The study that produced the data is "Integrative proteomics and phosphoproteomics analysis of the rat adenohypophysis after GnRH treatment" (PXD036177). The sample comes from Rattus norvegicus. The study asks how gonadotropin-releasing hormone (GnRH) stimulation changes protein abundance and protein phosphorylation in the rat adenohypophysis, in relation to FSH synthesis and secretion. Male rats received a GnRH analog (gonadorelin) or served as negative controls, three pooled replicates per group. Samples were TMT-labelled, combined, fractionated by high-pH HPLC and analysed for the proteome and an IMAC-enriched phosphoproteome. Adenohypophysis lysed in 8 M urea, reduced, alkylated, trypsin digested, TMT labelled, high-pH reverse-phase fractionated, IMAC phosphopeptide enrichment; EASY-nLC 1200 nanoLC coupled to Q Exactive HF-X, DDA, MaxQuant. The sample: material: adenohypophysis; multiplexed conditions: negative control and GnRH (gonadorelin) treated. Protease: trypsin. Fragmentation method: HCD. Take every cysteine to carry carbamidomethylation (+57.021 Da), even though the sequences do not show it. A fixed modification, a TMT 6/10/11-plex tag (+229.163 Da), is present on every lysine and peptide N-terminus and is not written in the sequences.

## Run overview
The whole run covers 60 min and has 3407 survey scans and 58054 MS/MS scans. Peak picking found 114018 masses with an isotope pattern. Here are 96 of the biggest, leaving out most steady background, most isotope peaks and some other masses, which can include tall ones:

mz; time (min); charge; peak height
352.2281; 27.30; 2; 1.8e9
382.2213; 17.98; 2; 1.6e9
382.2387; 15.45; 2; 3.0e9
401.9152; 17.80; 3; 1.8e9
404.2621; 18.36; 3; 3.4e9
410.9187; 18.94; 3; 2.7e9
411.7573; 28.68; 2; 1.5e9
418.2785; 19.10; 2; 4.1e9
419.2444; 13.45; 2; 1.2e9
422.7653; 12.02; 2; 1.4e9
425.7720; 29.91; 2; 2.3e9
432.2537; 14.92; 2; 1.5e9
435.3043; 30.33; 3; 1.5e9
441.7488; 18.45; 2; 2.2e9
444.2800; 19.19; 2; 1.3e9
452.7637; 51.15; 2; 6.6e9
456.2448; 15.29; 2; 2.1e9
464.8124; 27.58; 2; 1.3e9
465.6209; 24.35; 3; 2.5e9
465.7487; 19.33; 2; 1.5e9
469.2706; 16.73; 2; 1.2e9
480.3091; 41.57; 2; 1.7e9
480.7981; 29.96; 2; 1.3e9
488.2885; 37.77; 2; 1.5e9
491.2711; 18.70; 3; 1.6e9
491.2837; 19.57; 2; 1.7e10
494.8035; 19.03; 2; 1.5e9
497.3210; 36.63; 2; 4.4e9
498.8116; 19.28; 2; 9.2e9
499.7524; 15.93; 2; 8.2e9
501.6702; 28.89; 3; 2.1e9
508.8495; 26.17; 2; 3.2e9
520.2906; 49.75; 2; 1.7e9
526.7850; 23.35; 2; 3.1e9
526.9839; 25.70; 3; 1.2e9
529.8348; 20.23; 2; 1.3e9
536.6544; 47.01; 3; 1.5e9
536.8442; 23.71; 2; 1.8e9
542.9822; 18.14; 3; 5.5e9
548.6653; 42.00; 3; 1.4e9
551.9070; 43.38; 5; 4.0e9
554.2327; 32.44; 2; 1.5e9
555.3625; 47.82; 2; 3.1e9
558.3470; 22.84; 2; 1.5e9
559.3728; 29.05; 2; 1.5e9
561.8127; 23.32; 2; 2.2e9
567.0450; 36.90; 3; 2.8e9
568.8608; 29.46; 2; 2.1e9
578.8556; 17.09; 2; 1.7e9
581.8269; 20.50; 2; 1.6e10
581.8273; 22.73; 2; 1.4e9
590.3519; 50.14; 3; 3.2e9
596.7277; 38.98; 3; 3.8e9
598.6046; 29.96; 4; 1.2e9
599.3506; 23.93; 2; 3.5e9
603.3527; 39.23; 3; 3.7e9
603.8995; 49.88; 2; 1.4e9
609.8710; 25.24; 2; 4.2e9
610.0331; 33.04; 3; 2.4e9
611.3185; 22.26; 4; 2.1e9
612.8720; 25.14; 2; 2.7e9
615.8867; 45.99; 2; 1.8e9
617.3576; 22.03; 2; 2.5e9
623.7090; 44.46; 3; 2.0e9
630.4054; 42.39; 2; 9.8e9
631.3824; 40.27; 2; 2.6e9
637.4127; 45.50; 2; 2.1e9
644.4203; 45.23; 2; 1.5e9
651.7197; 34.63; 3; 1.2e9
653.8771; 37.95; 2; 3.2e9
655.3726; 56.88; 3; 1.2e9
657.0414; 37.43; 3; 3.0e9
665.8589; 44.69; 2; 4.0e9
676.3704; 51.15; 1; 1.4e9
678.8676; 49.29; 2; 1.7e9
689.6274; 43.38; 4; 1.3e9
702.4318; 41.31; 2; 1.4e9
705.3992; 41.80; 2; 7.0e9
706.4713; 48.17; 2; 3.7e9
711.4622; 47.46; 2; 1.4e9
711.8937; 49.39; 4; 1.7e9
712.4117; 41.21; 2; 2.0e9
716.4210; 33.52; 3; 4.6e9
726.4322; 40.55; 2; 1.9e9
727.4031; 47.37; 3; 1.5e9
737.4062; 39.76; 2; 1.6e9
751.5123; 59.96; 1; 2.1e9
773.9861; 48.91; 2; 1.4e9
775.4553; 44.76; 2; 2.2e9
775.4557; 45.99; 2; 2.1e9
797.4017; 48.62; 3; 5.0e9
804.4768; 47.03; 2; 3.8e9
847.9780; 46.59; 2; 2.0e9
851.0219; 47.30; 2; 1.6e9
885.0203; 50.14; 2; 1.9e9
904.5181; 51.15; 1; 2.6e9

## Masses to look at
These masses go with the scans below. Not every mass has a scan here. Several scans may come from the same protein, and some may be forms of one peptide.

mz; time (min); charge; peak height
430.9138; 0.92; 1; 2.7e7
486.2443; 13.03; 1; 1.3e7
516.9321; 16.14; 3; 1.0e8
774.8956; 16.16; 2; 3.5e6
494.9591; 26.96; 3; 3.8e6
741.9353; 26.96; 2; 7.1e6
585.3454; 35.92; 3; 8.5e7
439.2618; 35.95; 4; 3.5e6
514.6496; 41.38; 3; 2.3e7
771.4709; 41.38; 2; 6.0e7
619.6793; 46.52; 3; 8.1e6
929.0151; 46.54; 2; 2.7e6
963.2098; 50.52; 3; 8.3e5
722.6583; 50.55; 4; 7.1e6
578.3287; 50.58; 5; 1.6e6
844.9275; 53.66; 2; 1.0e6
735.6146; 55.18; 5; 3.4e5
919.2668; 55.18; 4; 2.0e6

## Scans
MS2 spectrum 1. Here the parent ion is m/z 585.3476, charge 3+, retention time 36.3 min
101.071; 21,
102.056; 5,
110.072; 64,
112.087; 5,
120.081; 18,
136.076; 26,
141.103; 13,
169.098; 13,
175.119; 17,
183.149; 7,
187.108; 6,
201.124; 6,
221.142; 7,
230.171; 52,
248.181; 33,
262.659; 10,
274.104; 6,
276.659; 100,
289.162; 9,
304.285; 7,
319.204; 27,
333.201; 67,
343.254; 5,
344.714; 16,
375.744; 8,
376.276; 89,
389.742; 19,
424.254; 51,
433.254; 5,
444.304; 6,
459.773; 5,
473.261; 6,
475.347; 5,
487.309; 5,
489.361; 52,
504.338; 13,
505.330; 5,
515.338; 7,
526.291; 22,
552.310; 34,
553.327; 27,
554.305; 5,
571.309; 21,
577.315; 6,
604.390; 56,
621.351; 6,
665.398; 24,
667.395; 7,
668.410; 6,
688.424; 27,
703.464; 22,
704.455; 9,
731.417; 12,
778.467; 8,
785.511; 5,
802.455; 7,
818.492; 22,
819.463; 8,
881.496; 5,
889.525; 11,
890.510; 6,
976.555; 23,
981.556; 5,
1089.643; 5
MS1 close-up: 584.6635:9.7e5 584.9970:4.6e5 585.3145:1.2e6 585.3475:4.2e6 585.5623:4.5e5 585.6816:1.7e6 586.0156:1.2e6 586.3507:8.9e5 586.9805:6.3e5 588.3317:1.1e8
Peak assignments:
- 376.276: y1 +K
- 489.361: y2 +I
- 604.390: y3 +D
- 703.464: y4 +V
- 818.492: y5 +D
- 889.525: y6 +A
- 976.555: y7 +S
- 1089.643: y8 +L
- 424.254: b2 +GH
- 552.310: b3 +Q
- 276.659: b3(2+)
- 665.398: b4 +L
- 333.201: b4(2+)
- 778.467: b5 +L
- 389.742: b5(2+)
- 433.254: b6(2+) +S
- 526.291: b8(2+) +AD
- 459.773: b7-H2O(2+)
- 201.124: LS internal
- 274.104: SAD internal
- 101.071: Q immonium
- 110.072: H immonium
- 230.171: tag ion
Peptide call: GHQLLSADVDIK (prob. 0.99)
From: Vesicle-fusing ATPase (Nsf, Q9QUL6)

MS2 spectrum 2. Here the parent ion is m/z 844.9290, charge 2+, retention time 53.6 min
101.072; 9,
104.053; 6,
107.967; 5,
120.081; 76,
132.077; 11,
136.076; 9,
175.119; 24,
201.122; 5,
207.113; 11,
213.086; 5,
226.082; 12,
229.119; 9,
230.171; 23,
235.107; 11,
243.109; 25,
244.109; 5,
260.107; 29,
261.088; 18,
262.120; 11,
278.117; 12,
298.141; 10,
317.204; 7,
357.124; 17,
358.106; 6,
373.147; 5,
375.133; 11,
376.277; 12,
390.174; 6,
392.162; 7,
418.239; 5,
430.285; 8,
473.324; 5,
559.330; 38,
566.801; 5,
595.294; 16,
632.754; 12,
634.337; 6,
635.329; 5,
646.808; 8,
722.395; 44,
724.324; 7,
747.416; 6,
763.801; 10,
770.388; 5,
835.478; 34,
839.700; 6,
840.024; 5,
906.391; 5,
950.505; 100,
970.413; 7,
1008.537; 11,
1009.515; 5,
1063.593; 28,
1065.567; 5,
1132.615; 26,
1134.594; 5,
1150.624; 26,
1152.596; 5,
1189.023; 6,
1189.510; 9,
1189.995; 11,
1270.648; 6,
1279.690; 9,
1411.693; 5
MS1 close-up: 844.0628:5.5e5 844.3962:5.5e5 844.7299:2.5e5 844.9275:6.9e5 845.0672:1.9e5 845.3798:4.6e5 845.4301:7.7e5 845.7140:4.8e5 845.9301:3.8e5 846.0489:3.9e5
Peak assignments:
- 278.117: y2 +QM
- 392.162: y3 +N
- 317.204: b1 +S
- 430.285: b2 +L
- 559.330: b3 +E
- 722.395: b4 +Y
- 835.478: b5 +L
- 950.505: b6 +D
- 1063.593: b7 +L
- 1150.624: b8 +S
- 260.107: y2-H2O
- 261.088: y2-NH3
- 375.133: y3-NH3
- 1132.615: b8-H2O
- 1279.690: b9-H2O
- 201.122: LS internal
- 207.113: SF-CO internal
- 229.119: LD internal
- 235.107: SF internal
- 243.109: NQ internal
- 262.120: FN internal
- 101.072: Q immonium
- 104.053: M immonium
- 120.081: F immonium
- 136.076: Y immonium
- 230.171: tag ion
Peptide call: SLEYLDLSFNQM (prob. 0.99)
From: Lumican (Lum, P51886)

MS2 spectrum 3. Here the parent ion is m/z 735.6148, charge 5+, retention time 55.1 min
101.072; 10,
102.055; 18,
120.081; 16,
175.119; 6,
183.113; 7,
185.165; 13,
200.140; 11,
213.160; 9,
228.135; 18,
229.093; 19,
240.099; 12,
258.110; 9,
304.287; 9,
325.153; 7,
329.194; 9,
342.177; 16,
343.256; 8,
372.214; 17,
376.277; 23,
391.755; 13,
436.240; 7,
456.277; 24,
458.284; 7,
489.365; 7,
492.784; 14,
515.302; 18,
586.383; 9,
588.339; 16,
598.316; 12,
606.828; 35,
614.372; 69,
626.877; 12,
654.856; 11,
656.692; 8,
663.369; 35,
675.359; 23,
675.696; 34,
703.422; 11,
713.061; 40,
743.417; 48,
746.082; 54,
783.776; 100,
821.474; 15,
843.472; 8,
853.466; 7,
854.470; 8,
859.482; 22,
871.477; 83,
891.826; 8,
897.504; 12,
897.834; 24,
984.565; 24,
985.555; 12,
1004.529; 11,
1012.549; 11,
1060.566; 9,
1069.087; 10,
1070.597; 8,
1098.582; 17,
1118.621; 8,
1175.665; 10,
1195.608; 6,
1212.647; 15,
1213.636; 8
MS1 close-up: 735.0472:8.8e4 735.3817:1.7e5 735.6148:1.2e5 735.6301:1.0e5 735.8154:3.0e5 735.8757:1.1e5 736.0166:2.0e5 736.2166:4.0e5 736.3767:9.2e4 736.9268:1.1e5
Peak assignments:
- 175.119: y1 +R
- 329.194: y3 +PG
- 391.755: y7(2+)
- 456.277: y8(2+) +E
- 626.877: y11(2+) +LID
- 1012.549: y18(2+)
- 675.359: y18(3+)
- 1069.087: y19(2+) +I
- 713.061: y19(3+)
- 1118.621: y20(2+) +V
- 746.082: y20(3+)
- 783.776: y21(3+) +L
- 821.474: y22(3+) +I
- 859.482: y23(3+) +N
- 897.504: y24(3+) +N
- 343.256: b1 +I
- 458.284: b2 +D
- 515.302: b3 +G
- 614.372: b4 +V
- 743.417: b5 +E
- 871.477: b6 +Q
- 984.565: b7 +L
- 1212.647: b9 +NN
- 1060.566: y19-NH3(2+)
- 853.466: b6-H2O
- 1195.608: b9-NH3
- 586.383: a4
- 185.165: LV-CO internal
- 200.140: LN-CO internal
- 213.160: LV internal
- 228.135: LN internal
- 229.093: NN internal
- 240.099: EQ-H2O internal
- 258.110: EQ internal
- 342.177: LNN internal
- 101.072: Q immonium
- 102.055: E immonium
- 675.696: y18(3+)+i
- 854.470: b6-H2O+i
- 897.834: y24(3+)+i
Peptide call: IDGVEQLNNILVIGMTNRPDLIDEALLRPGR (prob. 0.99)
From: Vesicle-fusing ATPase (Nsf, Q9QUL6)

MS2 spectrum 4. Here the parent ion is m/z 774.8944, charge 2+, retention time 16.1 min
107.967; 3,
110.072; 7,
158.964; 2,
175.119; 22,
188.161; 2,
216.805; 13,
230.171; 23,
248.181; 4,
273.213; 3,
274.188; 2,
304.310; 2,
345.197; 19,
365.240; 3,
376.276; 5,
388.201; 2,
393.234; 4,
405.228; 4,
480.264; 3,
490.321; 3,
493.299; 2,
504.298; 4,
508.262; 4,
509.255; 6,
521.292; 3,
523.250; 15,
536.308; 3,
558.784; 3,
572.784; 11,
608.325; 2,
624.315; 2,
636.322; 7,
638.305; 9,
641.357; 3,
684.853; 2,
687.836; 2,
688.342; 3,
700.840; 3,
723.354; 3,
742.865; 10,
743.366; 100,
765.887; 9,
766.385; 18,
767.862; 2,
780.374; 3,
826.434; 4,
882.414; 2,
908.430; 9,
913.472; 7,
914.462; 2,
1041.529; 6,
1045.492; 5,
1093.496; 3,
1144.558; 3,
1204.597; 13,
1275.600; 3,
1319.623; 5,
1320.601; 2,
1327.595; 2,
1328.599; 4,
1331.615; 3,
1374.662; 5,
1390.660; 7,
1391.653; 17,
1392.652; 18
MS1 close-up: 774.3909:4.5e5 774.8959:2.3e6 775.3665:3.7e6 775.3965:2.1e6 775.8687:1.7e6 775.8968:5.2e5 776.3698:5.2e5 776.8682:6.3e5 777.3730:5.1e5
Peak assignments:
- 175.119: y1 +R
- 274.188: y2 +V
- 405.228: y3 +M
- 504.298: y4 +V
- 641.357: y5 +H
- 826.434: y7 +GQ
- 913.472: y8 +S
- 1041.529: y9 +Q
- 1204.597: y10 +Y
- 345.197: b1 +D
- 508.262: b2 +Y
- 636.322: b3 +Q
- 723.354: b4 +S
- 780.374: b5 +G
- 908.430: b6 +Q
- 1045.492: b7 +H
- 523.250: b7(2+)
- 1144.558: b8 +V
- 572.784: b8(2+)
- 1275.600: b9 +M
- 638.305: b9(2+)
- 1374.662: b10 +V
- 687.836: b10(2+)
- 388.201: y3-NH3
- 480.264: a2
- 608.325: a3
- 765.887: prec-H2O(2+)
- 766.385: prec-NH3(2+)
- 110.072: H immonium
- 230.171: tag ion
- 688.342: b10(2+)+i
Peptide call: DYQSGQHVMVR (prob. 0.99)
From: Vesicle-fusing ATPase (Nsf, Q9QUL6)

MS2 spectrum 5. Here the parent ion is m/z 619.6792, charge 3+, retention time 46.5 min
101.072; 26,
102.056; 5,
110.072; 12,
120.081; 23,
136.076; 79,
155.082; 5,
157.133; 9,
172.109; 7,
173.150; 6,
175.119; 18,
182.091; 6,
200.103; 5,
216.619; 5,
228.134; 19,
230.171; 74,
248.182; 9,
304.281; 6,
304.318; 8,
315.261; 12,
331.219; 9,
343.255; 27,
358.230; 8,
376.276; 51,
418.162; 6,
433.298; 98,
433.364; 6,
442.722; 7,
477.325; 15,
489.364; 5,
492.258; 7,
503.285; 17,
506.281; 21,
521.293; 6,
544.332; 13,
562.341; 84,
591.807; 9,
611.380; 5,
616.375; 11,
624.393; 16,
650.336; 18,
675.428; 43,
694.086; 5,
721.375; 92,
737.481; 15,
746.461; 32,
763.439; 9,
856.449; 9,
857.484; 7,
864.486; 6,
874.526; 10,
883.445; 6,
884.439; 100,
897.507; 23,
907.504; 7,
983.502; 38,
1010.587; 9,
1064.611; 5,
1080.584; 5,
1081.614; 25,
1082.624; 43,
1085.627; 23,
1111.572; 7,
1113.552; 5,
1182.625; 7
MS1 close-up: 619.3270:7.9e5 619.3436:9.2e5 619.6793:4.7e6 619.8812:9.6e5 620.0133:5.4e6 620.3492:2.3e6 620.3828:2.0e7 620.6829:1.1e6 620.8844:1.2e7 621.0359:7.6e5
Peak assignments:
- 376.276: y1 +K
- 433.298: y2 +G
- 562.341: y3 +E
- 675.428: y4 +L
- 746.461: y5 +A
- 874.526: y6 +Q
- 358.230: b1 +Q
- 521.293: b2 +Y
- 650.336: b3 +E
- 721.375: b4 +A
- 884.439: b5 +Y
- 983.502: b6 +V
- 1111.572: b7 +Q
- 544.332: y3-H2O
- 857.484: y6-NH3
- 503.285: b2-H2O
- 172.109: QA-CO internal
- 200.103: QA internal
- 228.134: VQ internal
- 101.072: Q immonium
- 102.056: E immonium
- 136.076: Y immonium
- 230.171: tag ion
Peptide call: QYEAYVQALEGK (prob. 0.99)
From: Pre-mRNA-splicing regulator WTAP (Wtap, A0A8I5XW36)

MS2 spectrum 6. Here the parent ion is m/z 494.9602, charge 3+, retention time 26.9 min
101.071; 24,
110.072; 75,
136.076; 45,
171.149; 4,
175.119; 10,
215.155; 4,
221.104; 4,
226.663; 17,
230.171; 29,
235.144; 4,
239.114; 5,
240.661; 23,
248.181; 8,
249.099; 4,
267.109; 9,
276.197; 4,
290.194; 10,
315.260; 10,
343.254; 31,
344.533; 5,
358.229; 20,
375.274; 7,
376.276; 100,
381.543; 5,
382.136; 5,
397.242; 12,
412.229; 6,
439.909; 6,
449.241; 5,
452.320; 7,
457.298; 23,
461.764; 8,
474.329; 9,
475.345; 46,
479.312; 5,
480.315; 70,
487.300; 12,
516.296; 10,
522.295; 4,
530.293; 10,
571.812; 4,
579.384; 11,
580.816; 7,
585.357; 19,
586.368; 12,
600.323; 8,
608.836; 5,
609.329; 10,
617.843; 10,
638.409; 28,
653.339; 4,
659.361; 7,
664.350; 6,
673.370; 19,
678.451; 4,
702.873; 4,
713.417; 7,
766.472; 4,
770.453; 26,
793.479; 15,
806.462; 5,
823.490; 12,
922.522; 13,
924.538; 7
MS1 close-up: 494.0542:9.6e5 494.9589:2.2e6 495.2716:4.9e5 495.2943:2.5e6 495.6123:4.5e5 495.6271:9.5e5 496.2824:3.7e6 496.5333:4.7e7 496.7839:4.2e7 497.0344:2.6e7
Peak assignments:
- 175.119: y1 +R
- 487.300: y4 +AQL
- 586.368: y5 +V
- 770.453: y7 +PS
- 358.229: b1 +Q
- 457.298: b2 +V
- 585.357: b3 +Q
- 713.417: b4 +Q
- 101.071: Q immonium
- 230.171: tag ion
Peptide call: QVQQPSVAQLR (prob. 0.90)
From: Pre-mRNA-splicing regulator WTAP (Wtap, A0A8I5XW36)

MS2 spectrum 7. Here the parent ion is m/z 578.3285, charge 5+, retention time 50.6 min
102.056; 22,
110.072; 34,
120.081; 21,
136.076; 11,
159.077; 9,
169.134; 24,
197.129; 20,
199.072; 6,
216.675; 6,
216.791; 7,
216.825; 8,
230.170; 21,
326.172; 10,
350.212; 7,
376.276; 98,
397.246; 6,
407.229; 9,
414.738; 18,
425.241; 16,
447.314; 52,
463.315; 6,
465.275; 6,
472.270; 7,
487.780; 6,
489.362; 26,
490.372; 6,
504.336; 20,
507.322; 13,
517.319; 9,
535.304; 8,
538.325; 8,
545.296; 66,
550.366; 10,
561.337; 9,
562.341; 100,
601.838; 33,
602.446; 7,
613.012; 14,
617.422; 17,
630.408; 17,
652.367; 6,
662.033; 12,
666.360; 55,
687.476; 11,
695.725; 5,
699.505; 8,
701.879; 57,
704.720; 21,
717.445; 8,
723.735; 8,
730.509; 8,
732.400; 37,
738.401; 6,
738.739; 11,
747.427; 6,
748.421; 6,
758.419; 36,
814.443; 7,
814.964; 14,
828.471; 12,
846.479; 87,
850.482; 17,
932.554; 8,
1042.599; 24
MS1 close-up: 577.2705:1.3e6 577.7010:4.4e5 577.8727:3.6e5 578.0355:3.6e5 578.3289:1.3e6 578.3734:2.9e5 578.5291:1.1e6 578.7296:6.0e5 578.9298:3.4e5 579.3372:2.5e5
Peak assignments:
- 376.276: y1 +K
- 447.314: y2 +A
- 562.341: y3 +D
- 487.780: b4(2+)
- 545.296: b5(2+) +D
- 601.838: b6(2+) +L
- 666.360: b7(2+) +E
- 701.879: b8(2+) +A
- 758.419: b9(2+) +L
- 814.964: b10(2+) +I
- 850.482: b11(2+) +A
- 613.012: b12(3+) +H
- 662.033: b13(3+) +F
- 704.720: b14(3+) +Q
- 738.401: b15(3+) +T
- 814.443: b17(3+) +LD
- 102.056: E immonium
- 110.072: H immonium
- 120.081: F immonium
- 230.170: tag ion
- 738.739: b15(3+)+i
Peptide call: KEEEDLEALIAHFQTLDAK (prob. 0.99)
From: Kelch domain containing 4 (Klhdc4, D3ZU48)

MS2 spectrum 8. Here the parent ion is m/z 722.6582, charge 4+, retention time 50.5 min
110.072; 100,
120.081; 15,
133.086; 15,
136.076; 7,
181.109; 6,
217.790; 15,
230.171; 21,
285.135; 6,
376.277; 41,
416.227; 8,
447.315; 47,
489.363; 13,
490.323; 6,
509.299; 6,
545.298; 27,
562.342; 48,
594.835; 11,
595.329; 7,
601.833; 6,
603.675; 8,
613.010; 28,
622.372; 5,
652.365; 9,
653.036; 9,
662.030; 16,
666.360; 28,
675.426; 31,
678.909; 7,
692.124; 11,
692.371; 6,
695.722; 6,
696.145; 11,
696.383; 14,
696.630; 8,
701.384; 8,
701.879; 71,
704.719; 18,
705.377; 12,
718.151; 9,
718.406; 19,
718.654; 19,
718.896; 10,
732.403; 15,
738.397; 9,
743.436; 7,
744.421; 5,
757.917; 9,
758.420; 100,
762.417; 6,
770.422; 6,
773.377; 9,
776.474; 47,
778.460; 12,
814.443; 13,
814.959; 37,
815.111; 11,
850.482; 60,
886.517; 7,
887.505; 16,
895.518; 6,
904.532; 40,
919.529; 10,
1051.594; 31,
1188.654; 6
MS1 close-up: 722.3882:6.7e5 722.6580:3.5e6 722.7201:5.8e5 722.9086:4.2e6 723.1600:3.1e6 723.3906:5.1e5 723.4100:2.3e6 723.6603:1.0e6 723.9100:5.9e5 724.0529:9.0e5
The same neutral mass as scan 7, at another charge and at about the same time. Recurring here: scan 7's b12(3+), b13(3+), b14(3+), b15(3+), b17(3+), y1, y2 and y3.
Peak assignments:
- 376.277: y1 +K
- 447.315: y2 +A
- 562.342: y3 +D
- 675.426: y4 +L
- 776.474: y5 +T
- 904.532: y6 +Q
- 1051.594: y7 +F
- 1188.654: y8 +H
- 594.835: y8(2+)
- 743.436: y11(2+) +LIA
- 545.298: b5(2+)
- 601.833: b6(2+) +L
- 666.360: b7(2+) +E
- 701.879: b8(2+) +A
- 758.420: b9(2+) +L
- 814.959: b10(2+) +I
- 850.482: b11(2+) +A
- 613.010: b12(3+) +H
- 662.030: b13(3+) +F
- 704.719: b14(3+) +Q
- 738.397: b15(3+) +T
- 814.443: b17(3+) +LD
- 886.517: y6-H2O
- 887.505: y6-NH3
- 718.151: prec-H2O(4+)
- 718.406: prec-NH3(4+)
- 285.135: HF internal
- 110.072: H immonium
- 120.081: F immonium
- 230.171: tag ion
- 718.654: prec-NH3(4+)+i
Peptide call: KEEEDLEALIAHFQTLDAK (prob. 0.99)
From: Kelch domain containing 4 (Klhdc4, D3ZU48)

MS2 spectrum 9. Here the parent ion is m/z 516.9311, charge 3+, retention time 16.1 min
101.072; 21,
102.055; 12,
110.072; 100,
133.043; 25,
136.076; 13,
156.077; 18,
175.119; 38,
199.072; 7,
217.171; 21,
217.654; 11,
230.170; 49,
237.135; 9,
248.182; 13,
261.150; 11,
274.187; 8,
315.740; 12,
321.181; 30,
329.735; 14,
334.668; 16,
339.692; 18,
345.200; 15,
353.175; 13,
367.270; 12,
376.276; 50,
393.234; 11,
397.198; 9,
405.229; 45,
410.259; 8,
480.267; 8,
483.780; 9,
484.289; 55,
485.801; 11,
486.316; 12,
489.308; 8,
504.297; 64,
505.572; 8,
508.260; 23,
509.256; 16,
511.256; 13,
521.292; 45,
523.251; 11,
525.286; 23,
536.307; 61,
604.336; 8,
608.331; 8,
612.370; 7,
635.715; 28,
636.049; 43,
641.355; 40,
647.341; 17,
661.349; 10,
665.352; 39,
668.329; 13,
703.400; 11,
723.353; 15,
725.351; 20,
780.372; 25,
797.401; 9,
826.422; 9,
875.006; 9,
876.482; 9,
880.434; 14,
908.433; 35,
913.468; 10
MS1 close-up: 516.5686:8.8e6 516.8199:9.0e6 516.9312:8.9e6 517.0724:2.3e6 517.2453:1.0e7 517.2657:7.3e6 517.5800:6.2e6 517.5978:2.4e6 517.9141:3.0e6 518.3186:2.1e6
The same neutral mass as scan 4, at another charge and at about the same time. Recurring here: scan 4's b6, b7(2+), y1, y2, y3, y4, y5 and y8.
Peak assignments:
- 175.119: y1 +R
- 274.187: y2 +V
- 405.229: y3 +M
- 504.297: y4 +V
- 641.355: y5 +H
- 321.181: y5(2+)
- 913.468: y8 +SGQ
- 345.200: b1 +D
- 508.260: b2 +Y
- 723.353: b4 +QS
- 780.372: b5 +G
- 908.433: b6 +Q
- 523.251: b7(2+) +H
- 480.267: a2
- 608.331: a3
- 880.434: a6
- 511.256: prec-NH3(3+)
- 101.072: Q immonium
- 110.072: H immonium
- 136.076: Y immonium
- 230.170: tag ion
Peptide call: DYQSGQHVMVR (prob. 0.99)
From: Vesicle-fusing ATPase (Nsf, Q9QUL6)

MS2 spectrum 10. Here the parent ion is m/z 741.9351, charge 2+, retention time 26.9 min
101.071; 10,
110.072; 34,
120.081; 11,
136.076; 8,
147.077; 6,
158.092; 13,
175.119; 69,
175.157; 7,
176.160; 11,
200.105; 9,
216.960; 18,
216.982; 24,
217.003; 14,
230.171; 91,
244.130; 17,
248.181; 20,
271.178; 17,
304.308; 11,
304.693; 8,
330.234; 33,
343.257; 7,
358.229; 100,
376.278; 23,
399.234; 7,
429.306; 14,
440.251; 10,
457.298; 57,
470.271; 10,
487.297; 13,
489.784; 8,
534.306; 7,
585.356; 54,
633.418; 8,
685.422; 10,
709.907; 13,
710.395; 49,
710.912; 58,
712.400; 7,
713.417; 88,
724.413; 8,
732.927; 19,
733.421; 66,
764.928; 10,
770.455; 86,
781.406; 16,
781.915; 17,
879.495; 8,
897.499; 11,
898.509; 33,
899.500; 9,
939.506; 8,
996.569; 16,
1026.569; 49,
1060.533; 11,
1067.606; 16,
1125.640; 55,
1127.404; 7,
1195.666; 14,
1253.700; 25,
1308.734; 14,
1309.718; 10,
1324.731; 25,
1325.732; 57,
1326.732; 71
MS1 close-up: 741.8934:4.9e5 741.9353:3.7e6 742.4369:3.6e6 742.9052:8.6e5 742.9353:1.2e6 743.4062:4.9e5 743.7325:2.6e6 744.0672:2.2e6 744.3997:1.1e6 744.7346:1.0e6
Same neutral mass as scan 6, in a different charge state and at about the same time. Recurring here: scan 6's b1, b2, b3, b4, y1, y4 and y7.
Peak assignments:
- 175.119: y1 +R
- 487.297: y4 +AQL
- 770.455: y7 +PSV
- 898.509: y8 +Q
- 1026.569: y9 +Q
- 1125.640: y10 +V
- 358.229: b1 +Q
- 457.298: b2 +V
- 585.356: b3 +Q
- 713.417: b4 +Q
- 897.499: b6 +PS
- 996.569: b7 +V
- 1067.606: b8 +A
- 1195.666: b9 +Q
- 158.092: y1-NH3
- 271.178: y2-NH3
- 399.234: y3-NH3
- 470.271: y4-NH3
- 879.495: b6-H2O
- 330.234: a1
- 429.306: a2
- 685.422: a4
- 732.927: prec-H2O(2+)
- 733.421: prec-NH3(2+)
- 200.105: AQ internal
- 101.071: Q immonium
- 230.171: tag ion
Peptide call: QVQQPSVAQLR (prob. 0.99)
From: Pre-mRNA-splicing regulator WTAP (Wtap, A0A8I5XW36)

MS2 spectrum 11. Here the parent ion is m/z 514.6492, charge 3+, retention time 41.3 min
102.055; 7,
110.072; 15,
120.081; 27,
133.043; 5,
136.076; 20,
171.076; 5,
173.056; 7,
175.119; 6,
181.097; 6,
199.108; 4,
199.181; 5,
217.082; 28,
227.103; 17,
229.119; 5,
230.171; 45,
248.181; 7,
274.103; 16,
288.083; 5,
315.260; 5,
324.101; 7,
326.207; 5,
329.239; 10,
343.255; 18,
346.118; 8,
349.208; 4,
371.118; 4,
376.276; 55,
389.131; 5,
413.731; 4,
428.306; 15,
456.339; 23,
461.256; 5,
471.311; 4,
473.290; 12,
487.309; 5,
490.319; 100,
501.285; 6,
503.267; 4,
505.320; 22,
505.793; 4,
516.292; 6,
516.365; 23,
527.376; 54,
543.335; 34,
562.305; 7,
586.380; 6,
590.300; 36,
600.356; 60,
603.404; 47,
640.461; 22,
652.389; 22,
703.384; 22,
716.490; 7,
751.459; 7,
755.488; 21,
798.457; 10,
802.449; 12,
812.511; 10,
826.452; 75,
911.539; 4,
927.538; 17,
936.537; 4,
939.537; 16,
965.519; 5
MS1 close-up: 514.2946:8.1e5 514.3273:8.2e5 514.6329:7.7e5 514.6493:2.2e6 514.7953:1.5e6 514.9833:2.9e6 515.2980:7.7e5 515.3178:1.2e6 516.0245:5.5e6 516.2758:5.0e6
Peak assignments:
- 376.276: y1 +K
- 490.319: y2 +N
- 603.404: y3 +L
- 716.490: y4 +I
- 329.239: b1 +V
- 428.306: b2 +V
- 543.335: b3 +N(+0.98)
- 600.356: b4 +G
- 826.452: b6 +PE
- 939.537: b7 +I
- 473.290: y2-NH3
- 586.380: y3-NH3
- 798.457: a6
- 911.539: a7
- 173.056: N(+0.98)G internal
- 199.108: PE-CO internal
- 227.103: PE internal
- 102.055: E immonium
- 230.171: tag ion
Peptide call: VVN(+0.98)GPEILNK (prob. 0.99)
From: Vesicle-fusing ATPase (Nsf, Q9QUL6)

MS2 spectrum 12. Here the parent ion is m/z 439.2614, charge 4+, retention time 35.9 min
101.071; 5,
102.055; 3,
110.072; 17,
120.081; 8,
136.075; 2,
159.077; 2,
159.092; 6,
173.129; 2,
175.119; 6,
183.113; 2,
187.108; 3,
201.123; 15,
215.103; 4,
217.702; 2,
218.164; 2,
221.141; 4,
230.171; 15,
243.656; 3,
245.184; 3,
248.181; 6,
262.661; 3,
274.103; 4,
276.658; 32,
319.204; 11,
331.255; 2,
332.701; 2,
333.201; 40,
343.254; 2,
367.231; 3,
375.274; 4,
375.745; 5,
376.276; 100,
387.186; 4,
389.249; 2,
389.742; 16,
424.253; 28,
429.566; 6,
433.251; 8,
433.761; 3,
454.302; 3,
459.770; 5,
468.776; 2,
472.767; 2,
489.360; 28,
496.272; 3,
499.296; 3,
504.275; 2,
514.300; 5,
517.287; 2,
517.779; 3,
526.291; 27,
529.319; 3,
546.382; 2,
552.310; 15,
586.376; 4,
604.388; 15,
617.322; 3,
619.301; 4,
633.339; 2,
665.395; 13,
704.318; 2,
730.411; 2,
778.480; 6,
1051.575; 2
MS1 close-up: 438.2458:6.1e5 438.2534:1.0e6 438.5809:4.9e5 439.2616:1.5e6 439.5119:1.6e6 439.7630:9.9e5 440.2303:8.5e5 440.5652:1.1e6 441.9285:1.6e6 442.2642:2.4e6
The same neutral mass as scan 1, in a different charge state and at about the same time. Recurring here: that scan's b4, b4(2+), b5, b5(2+), b8(2+), y1, y2 and y3.
Peak assignments:
- 376.276: y1 +K
- 489.360: y2 +I
- 245.184: y2(2+)
- 604.388: y3 +D
- 424.253: b2 +GH
- 552.310: b3 +Q
- 276.658: b3(2+)
- 665.395: b4 +L
- 333.201: b4(2+)
- 778.480: b5 +L
- 389.742: b5(2+)
- 468.776: b7(2+) +SA
- 1051.575: b8 +D
- 526.291: b8(2+)
- 633.339: b10(2+) +VD
- 586.376: y3-H2O
- 459.770: b7-H2O(2+)
- 517.287: b8-H2O(2+)
- 517.779: b8-NH3(2+)
- 159.077: SA internal
- 173.129: LS-CO internal
- 183.113: LS-H2O internal
- 187.108: DV-CO internal
- 201.123: LS internal
- 215.103: DV internal
- 274.103: SAD internal
- 387.186: LSAD internal
- 101.071: Q immonium
- 110.072: H immonium
- 230.171: tag ion
Peptide call: GHQLLSADVDIK (prob. 0.99)
From: Vesicle-fusing ATPase (Nsf, Q9QUL6)

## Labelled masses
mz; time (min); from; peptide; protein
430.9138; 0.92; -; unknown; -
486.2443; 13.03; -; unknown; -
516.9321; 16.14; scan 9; DYQSGQHVMVR; Nsf
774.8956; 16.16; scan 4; DYQSGQHVMVR; Nsf
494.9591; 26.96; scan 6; QVQQPSVAQLR; Wtap
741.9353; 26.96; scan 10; QVQQPSVAQLR; Wtap
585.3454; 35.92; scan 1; GHQLLSADVDIK; Nsf
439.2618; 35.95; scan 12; GHQLLSADVDIK; Nsf
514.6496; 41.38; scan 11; VVN(+0.98)GPEILNK; Nsf
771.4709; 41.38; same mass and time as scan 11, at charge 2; VVN(+0.98)GPEILNK; Nsf
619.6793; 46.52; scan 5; QYEAYVQALEGK; Wtap
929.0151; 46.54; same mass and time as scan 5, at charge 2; QYEAYVQALEGK; Wtap
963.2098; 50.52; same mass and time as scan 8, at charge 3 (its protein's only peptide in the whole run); KEEEDLEALIAHFQTLDAK; Klhdc4 (rests on one peptide)
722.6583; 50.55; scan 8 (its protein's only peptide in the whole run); KEEEDLEALIAHFQTLDAK; Klhdc4 (rests on one peptide)
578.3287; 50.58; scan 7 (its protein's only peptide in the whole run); KEEEDLEALIAHFQTLDAK; Klhdc4 (rests on one peptide)
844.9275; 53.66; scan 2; SLEYLDLSFNQM; Lum
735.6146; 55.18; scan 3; IDGVEQLNNILVIGMTNRPDLIDEALLRPGR; Nsf
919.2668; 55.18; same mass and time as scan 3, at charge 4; IDGVEQLNNILVIGMTNRPDLIDEALLRPGR; Nsf

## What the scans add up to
- Scans 1, 3, 4, 9, 11 and 12: 4 peptides of Vesicle-fusing ATPase (Nsf, Q9QUL6). These scans cover residues 28-38, 284-293, 358-388 and 416-427 of its 744 residues.
- Scans 5, 6 and 10: 2 peptides of Pre-mRNA-splicing regulator WTAP (Wtap, A0A8I5XW36). These scans cover residues 32-43 and 99-109 of its 395 residues.